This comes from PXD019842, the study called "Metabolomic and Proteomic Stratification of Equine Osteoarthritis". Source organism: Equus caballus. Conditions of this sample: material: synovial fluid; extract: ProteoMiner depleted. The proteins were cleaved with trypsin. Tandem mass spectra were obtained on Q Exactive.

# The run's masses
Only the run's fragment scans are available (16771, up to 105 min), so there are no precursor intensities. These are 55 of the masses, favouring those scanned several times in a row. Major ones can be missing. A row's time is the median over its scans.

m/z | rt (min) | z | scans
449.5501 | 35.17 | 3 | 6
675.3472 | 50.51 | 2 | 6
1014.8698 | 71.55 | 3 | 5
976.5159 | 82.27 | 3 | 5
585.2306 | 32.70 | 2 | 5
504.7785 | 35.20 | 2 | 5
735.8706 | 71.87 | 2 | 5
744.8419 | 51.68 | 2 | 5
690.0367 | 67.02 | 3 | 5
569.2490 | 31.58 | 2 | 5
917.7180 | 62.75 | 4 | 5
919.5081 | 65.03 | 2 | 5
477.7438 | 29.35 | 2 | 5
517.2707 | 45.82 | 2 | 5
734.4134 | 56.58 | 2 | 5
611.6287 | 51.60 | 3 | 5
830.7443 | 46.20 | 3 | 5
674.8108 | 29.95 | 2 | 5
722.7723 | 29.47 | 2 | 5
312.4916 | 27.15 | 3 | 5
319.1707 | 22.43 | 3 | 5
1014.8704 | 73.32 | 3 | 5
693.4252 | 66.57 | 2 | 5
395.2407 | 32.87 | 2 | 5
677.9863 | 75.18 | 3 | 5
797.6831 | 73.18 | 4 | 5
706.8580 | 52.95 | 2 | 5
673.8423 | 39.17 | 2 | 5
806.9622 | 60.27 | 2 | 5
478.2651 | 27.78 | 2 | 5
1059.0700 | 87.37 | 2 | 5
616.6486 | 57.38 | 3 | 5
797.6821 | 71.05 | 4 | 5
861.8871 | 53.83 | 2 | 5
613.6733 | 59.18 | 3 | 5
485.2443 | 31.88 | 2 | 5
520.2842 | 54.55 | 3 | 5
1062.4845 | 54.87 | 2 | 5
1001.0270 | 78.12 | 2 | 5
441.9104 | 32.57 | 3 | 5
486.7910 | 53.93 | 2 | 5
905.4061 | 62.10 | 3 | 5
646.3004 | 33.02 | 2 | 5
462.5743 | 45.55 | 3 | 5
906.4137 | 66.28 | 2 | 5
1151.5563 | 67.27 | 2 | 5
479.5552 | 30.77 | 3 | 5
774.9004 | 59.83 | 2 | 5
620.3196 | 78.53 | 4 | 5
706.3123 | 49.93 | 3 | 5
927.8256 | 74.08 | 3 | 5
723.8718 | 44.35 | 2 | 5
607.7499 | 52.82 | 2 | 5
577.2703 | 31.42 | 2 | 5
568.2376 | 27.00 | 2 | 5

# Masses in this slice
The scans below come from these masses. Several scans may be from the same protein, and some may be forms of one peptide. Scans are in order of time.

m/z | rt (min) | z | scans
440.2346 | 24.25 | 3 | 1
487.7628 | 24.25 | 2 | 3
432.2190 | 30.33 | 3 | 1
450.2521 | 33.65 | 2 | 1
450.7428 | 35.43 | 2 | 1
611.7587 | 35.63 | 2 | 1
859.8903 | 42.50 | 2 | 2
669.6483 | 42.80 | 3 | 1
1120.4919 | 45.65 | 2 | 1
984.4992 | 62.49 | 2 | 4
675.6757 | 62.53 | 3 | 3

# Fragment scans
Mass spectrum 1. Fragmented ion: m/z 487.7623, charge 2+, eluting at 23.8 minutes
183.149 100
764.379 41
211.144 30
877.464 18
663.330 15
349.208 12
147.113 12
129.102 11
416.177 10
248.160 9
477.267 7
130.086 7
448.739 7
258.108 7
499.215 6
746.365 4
Proposed sequence: PLTGEQTTK
How sure: near certain, 99%
Peak annotations:
m/z 147.113: y1
m/z 248.160: y2
m/z 349.208: y3
m/z 477.267: y4
m/z 663.330: y6
m/z 764.379: y7
m/z 877.464: y8
m/z 211.144: b2
m/z 129.102: y1-H2O
m/z 130.086: y1-NH3
m/z 746.365: y7-H2O
m/z 183.149: a2
m/z 258.108: internal EQ
m/z 416.177: internal TGEQ

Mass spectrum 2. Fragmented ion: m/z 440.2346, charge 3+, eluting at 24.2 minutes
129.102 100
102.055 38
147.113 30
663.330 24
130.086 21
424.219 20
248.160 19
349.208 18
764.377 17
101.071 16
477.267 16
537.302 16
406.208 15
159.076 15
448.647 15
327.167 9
Relative to scan 1, this peptide measures about 344.17 Da heavier. Shared peaks include that scan's y1, y2, y3, y4, y6 and y7.
Proposed sequence: ESKPLTGEQTTK
How sure: near certain, 99%
Peak annotations:
m/z 147.113: y1
m/z 248.160: y2
m/z 349.208: y3
m/z 477.267: y4
m/z 663.330: y6
m/z 764.377: y7
m/z 129.102: y1-H2O
m/z 130.086: y1-NH3
m/z 327.167: b3-H2O
m/z 424.219: b4-H2O
m/z 537.302: b5-H2O
m/z 102.055: a1
m/z 159.076: internal TG
m/z 101.071: imm. Q

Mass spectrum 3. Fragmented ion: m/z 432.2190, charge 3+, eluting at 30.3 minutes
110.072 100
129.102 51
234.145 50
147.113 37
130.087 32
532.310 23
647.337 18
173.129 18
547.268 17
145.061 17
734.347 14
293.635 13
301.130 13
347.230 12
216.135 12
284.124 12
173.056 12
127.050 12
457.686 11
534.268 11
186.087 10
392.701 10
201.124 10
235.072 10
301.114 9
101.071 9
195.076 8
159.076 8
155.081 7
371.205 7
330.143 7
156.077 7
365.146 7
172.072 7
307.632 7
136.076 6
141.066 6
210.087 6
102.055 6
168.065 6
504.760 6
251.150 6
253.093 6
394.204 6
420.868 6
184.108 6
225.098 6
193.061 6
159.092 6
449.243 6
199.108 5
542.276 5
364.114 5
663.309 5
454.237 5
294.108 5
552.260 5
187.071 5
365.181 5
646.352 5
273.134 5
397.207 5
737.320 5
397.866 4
Proposed sequence: NPGELHN(+0.98)GQISK
How sure: near certain, 98%
Peak annotations:
m/z 147.113: y1
m/z 234.145: y2
m/z 347.230: y3
m/z 532.310: y5
m/z 647.337: y6
m/z 392.701: y7++
m/z 449.243: y8++
m/z 542.276: y10++
m/z 394.204: y11+++
m/z 129.102: y1-H2O
m/z 130.087: y1-NH3
m/z 216.135: y2-H2O
m/z 504.760: y9-H2O++
m/z 195.076: b2-NH3
m/z 184.108: a2
m/z 145.061: internal N(+0.98)G-CO
m/z 155.081: internal PG
m/z 159.076: internal GE-CO
m/z 173.056: internal N(+0.98)G
m/z 173.129: internal IS-CO
m/z 186.087: internal GQ
m/z 187.071: internal GE
m/z 201.124: internal IS
m/z 225.098: internal HN(+0.98)-CO
m/z 251.150: internal LH
m/z 253.093: internal HN(+0.98)
m/z 284.124: internal PGE
m/z 301.114: internal N(+0.98)GQ
m/z 397.207: internal PGEL
m/z 534.268: internal PGELH
m/z 101.071: imm. Q
m/z 102.055: imm. E
m/z 110.072: imm. H

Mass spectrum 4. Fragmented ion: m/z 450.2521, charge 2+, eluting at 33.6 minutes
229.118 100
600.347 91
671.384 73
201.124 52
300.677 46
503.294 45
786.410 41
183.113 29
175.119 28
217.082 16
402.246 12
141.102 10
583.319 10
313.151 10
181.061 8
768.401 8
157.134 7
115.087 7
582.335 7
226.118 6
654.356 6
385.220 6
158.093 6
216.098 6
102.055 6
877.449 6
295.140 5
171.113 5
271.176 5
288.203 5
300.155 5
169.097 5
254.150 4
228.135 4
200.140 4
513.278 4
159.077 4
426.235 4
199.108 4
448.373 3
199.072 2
Proposed sequence: LDAPTNLR
How sure: near certain, 99%
Peak annotations:
m/z 175.119: y1
m/z 288.203: y2
m/z 402.246: y3
m/z 503.294: y4
m/z 600.347: y5
m/z 300.677: y5++
m/z 671.384: y6
m/z 786.410: y7
m/z 229.118: b2
m/z 300.155: b3
m/z 158.093: y1-NH3
m/z 271.176: y2-NH3
m/z 385.220: y3-NH3
m/z 582.335: y5-H2O
m/z 583.319: y5-NH3
m/z 654.356: y6-NH3
m/z 768.401: y7-H2O
m/z 201.124: a2
m/z 141.102: internal AP-CO
m/z 169.097: internal AP
m/z 171.113: internal PT-CO
m/z 199.108: internal PT
m/z 200.140: internal NL-CO
m/z 216.098: internal TN
m/z 228.135: internal NL
m/z 295.140: internal PTN-H2O
m/z 313.151: internal PTN
m/z 426.235: internal PTNL

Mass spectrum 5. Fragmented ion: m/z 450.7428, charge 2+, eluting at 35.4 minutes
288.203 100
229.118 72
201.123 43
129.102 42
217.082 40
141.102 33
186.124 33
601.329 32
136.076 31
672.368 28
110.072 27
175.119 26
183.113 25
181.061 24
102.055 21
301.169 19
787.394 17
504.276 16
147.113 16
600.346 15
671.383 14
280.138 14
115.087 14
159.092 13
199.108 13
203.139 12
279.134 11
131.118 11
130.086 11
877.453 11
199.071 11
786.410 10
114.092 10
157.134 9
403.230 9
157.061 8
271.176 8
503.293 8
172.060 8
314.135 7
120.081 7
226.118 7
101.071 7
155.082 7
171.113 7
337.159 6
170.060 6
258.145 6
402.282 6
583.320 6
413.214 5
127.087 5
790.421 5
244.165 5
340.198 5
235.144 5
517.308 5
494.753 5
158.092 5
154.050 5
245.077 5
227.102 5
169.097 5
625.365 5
Against scan 4, the neutral mass is about 0.98 Da heavier. Shared peaks include scan 4's b2, y1 and y2. Shifted by that mass, divided by the ion's charge: scan 4's y3 to 403.230, y4 to 504.276, y5 to 601.329, y5++ to 301.169, y6 to 672.368.
Proposed sequence: LDAPTN(+0.98)LR
How sure: very likely, 90%
Peak annotations:
m/z 175.119: y1
m/z 288.203: y2
m/z 403.230: y3
m/z 504.276: y4
m/z 601.329: y5
m/z 301.169: y5++
m/z 672.368: y6
m/z 787.394: y7
m/z 229.118: b2
m/z 158.092: y1-NH3
m/z 271.176: y2-NH3
m/z 583.320: y5-H2O
m/z 201.123: a2
m/z 314.135: internal PTN(+0.98)

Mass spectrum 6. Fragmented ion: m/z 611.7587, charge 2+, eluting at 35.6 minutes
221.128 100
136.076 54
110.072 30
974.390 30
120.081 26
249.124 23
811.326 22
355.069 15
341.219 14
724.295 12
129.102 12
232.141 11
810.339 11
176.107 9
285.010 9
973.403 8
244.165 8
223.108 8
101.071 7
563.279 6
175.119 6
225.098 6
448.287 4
Proposed sequence: unassigned

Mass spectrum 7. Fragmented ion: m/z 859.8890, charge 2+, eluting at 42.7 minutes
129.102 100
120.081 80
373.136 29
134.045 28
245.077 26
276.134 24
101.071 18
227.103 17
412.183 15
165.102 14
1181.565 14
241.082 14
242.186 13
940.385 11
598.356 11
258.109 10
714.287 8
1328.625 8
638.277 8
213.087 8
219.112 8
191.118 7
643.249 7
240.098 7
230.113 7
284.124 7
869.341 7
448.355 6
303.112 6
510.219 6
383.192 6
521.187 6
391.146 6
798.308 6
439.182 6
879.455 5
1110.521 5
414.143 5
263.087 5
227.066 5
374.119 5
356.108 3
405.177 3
Proposed sequence: not identified

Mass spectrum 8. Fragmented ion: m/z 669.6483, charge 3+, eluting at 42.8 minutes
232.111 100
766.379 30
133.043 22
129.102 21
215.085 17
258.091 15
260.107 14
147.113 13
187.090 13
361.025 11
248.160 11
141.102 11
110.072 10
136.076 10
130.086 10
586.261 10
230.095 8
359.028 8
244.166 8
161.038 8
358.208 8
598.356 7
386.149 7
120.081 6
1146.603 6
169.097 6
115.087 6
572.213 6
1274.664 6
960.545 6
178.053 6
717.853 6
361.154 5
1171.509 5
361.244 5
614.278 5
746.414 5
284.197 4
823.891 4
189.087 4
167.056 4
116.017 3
Proposed sequence: C(+57.02)VTDPC(+57.02)QADTIRNDITK
How sure: near certain, 99%
Peak annotations:
m/z 147.113: y1
m/z 248.160: y2
m/z 361.244: y3
m/z 746.414: y6
m/z 960.545: y8
m/z 1146.603: y10
m/z 1274.664: y11
m/z 717.853: y12++
m/z 766.379: y13++
m/z 823.891: y14++
m/z 260.107: b2
m/z 361.154: b3
m/z 129.102: y1-H2O
m/z 130.086: y1-NH3
m/z 133.043: a1
m/z 232.111: a2
m/z 230.095: internal PC(+57.02)-CO
m/z 258.091: internal PC(+57.02)
m/z 386.149: internal PC(+57.02)Q
m/z 572.213: internal PC(+57.02)QAD

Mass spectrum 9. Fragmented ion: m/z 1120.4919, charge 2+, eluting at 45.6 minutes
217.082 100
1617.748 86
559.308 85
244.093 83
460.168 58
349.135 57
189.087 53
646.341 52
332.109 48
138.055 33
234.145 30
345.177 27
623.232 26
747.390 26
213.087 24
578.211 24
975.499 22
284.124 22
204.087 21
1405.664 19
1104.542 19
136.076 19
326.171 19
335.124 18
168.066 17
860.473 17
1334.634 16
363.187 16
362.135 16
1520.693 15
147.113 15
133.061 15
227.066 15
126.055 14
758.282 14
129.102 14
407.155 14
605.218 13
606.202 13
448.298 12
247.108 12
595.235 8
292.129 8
Proposed sequence: SEDQYPDATEEDLTSPVESK
How sure: near certain, 99%
Peak annotations:
m/z 147.113: y1
m/z 234.145: y2
m/z 363.187: y3
m/z 559.308: y5
m/z 646.341: y6
m/z 747.390: y7
m/z 860.473: y8
m/z 975.499: y9
m/z 1104.542: y10
m/z 1334.634: y12
m/z 1405.664: y13
m/z 1520.693: y14
m/z 1617.748: y15
m/z 217.082: b2
m/z 332.109: b3
m/z 460.168: b4
m/z 623.232: b5
m/z 129.102: y1-H2O
m/z 345.177: y3-H2O
m/z 605.218: b5-H2O
m/z 606.202: b5-NH3
m/z 189.087: a2
m/z 595.235: a5
m/z 213.087: internal PD
m/z 244.093: internal DQ
m/z 284.124: internal PDA
m/z 292.129: internal QY
m/z 326.171: internal PVE
m/z 407.155: internal DQY
m/z 136.076: imm. Y

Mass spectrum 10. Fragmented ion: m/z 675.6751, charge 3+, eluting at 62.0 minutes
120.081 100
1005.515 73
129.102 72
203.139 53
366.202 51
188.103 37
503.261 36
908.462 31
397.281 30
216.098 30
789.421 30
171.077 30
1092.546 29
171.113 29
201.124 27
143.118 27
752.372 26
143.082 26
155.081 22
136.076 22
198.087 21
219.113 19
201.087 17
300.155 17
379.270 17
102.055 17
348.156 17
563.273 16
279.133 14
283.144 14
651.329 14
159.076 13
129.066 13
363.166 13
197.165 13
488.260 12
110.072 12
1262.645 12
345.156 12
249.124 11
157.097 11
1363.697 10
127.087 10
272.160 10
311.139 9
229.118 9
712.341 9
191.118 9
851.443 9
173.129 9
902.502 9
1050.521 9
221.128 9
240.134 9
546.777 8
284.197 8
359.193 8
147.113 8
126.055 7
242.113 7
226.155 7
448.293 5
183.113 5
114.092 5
Proposed sequence: NTFAEVTGLSPGVTYH(+57.02)FK
How sure: likely, 75%
Peak annotations:
m/z 147.113: y1
m/z 488.260: y3
m/z 651.329: y4
m/z 752.372: y5
m/z 851.443: y6
m/z 908.462: y7
m/z 1005.515: y8
m/z 503.261: y8++
m/z 1092.546: y9
m/z 546.777: y9++
m/z 1262.645: y11
m/z 1363.697: y12
m/z 216.098: b2
m/z 363.166: b3
m/z 129.102: y1-H2O
m/z 198.087: b2-H2O
m/z 345.156: b3-H2O
m/z 188.103: a2
m/z 127.087: internal PG-CO
m/z 143.118: internal GL-CO
m/z 155.081: internal PG
m/z 157.097: internal GV
m/z 159.076: internal TG
m/z 171.113: internal GL
m/z 173.129: internal VT-CO
m/z 183.113: internal VT-H2O
m/z 191.118: internal FA-CO
m/z 201.087: internal AE
m/z 201.124: internal VT
m/z 219.113: internal FA
m/z 221.128: internal TF-CO
m/z 229.118: internal EV
m/z 242.113: internal SPG
m/z 249.124: internal TF
m/z 272.160: internal TGL
m/z 300.155: internal AEV
m/z 348.156: internal FAE
m/z 359.193: internal TGLS
m/z 712.341: internal PGVTYH(+57.02)
m/z 102.055: imm. E
m/z 110.072: imm. H
m/z 120.081: imm. F
m/z 136.076: imm. Y

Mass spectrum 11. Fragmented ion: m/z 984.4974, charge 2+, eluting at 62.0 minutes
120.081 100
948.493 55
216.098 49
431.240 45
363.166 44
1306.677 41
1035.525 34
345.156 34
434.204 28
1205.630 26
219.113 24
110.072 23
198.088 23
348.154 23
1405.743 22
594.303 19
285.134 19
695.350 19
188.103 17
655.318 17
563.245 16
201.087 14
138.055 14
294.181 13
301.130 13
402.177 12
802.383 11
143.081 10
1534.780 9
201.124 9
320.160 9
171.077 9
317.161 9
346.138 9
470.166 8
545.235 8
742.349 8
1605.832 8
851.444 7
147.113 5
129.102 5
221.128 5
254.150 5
Proposed sequence: NTFAEVTGLSPGVTYHFK
How sure: near certain, 99%
Peak annotations:
m/z 147.113: y1
m/z 294.181: y2
m/z 431.240: y3
m/z 594.303: y4
m/z 695.350: y5
m/z 851.444: y7
m/z 948.493: y8
m/z 1035.525: y9
m/z 1205.630: y11
m/z 1306.677: y12
m/z 1405.743: y13
m/z 1534.780: y14
m/z 1605.832: y15
m/z 216.098: b2
m/z 363.166: b3
m/z 434.204: b4
m/z 563.245: b5
m/z 129.102: y1-H2O
m/z 198.088: b2-H2O
m/z 345.156: b3-H2O
m/z 346.138: b3-NH3
m/z 545.235: b5-H2O
m/z 188.103: a2
m/z 201.087: internal AE
m/z 201.124: internal VT
m/z 219.113: internal FA
m/z 254.150: internal PGV
m/z 285.134: internal HF
m/z 301.130: internal YH
m/z 320.160: internal TFA
m/z 348.154: internal FAE
m/z 402.177: internal TYH
m/z 655.318: internal PGVTYH
m/z 110.072: imm. H
m/z 120.081: imm. F

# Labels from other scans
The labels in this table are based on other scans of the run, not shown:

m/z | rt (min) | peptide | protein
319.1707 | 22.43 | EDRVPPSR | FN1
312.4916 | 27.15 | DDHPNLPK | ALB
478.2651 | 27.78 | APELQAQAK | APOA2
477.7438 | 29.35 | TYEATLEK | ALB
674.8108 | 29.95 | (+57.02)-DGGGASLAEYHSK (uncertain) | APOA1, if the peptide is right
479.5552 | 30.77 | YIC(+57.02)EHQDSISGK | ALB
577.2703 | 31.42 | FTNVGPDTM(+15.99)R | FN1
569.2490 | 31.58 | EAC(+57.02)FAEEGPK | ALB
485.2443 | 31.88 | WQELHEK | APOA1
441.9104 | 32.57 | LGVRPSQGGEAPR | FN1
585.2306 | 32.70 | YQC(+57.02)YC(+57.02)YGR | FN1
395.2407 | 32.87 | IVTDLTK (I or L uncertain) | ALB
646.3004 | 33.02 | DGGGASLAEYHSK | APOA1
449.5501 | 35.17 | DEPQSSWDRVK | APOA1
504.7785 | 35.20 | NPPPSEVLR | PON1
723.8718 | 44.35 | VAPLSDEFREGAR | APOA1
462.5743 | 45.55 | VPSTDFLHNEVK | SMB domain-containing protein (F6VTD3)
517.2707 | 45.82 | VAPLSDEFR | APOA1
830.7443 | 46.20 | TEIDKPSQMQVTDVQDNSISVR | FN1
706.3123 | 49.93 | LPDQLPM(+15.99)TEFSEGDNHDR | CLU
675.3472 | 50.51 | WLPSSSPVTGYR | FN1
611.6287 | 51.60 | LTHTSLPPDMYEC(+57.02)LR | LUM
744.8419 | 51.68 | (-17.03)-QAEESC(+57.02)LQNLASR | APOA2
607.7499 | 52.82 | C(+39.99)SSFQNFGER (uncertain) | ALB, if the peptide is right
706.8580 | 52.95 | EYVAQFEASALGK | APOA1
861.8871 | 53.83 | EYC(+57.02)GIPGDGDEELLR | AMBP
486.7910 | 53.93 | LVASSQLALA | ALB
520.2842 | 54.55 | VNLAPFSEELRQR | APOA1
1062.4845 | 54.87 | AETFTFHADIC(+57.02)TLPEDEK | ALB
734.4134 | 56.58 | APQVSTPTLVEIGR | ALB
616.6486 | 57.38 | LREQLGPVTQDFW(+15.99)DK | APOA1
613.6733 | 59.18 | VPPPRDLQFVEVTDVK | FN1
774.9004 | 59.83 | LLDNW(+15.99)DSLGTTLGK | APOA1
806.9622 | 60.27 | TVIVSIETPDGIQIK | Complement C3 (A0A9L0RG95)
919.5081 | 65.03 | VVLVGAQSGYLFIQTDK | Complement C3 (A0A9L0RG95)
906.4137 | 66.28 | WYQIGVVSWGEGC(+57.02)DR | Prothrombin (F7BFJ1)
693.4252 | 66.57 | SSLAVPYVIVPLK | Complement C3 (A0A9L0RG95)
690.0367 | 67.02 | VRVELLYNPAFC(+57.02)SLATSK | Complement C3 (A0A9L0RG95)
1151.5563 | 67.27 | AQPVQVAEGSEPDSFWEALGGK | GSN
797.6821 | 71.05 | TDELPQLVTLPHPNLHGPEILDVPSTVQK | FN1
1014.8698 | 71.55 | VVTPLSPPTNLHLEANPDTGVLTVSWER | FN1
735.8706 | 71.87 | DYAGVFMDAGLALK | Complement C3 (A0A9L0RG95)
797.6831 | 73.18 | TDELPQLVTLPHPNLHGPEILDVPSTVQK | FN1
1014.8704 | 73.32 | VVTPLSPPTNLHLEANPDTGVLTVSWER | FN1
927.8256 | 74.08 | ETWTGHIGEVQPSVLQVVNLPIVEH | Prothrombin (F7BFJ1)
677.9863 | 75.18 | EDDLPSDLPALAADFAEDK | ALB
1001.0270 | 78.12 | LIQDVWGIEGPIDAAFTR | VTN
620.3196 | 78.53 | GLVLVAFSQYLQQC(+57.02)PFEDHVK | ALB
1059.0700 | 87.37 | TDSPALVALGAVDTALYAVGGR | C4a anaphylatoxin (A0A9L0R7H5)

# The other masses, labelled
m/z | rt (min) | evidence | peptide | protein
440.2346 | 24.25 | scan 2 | ESKPLTGEQTTK | FN1
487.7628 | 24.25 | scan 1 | PLTGEQTTK | FN1
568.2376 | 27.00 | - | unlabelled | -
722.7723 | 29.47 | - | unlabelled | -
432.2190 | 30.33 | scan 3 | NPGELHN(+0.98)GQISK | C4BPA
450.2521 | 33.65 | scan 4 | LDAPTNLR | FN1
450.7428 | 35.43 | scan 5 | LDAPTN(+0.98)LR | FN1
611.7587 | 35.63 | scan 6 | unlabelled | -
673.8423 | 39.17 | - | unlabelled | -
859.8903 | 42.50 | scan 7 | unlabelled | -
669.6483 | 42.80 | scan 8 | C(+57.02)VTDPC(+57.02)QADTIRNDITK | NELL2
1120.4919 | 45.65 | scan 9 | SEDQYPDATEEDLTSPVESK | SPP1
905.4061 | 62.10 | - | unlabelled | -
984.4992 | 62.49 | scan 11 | NTFAEVTGLSPGVTYHFK | FN1
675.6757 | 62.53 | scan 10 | NTFAEVTGLSPGVTYH(+57.02)FK (uncertain) | FN1, if the peptide is right
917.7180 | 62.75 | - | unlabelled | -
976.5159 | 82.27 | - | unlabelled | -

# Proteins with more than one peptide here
- Scans 1, 2, 4, 5 and 11: 4 peptides of Fibronectin (FN1, Q28377). These scans cover residues 959-976 and 985-1004 of its 2477 residues. Scan 10 may belong here too.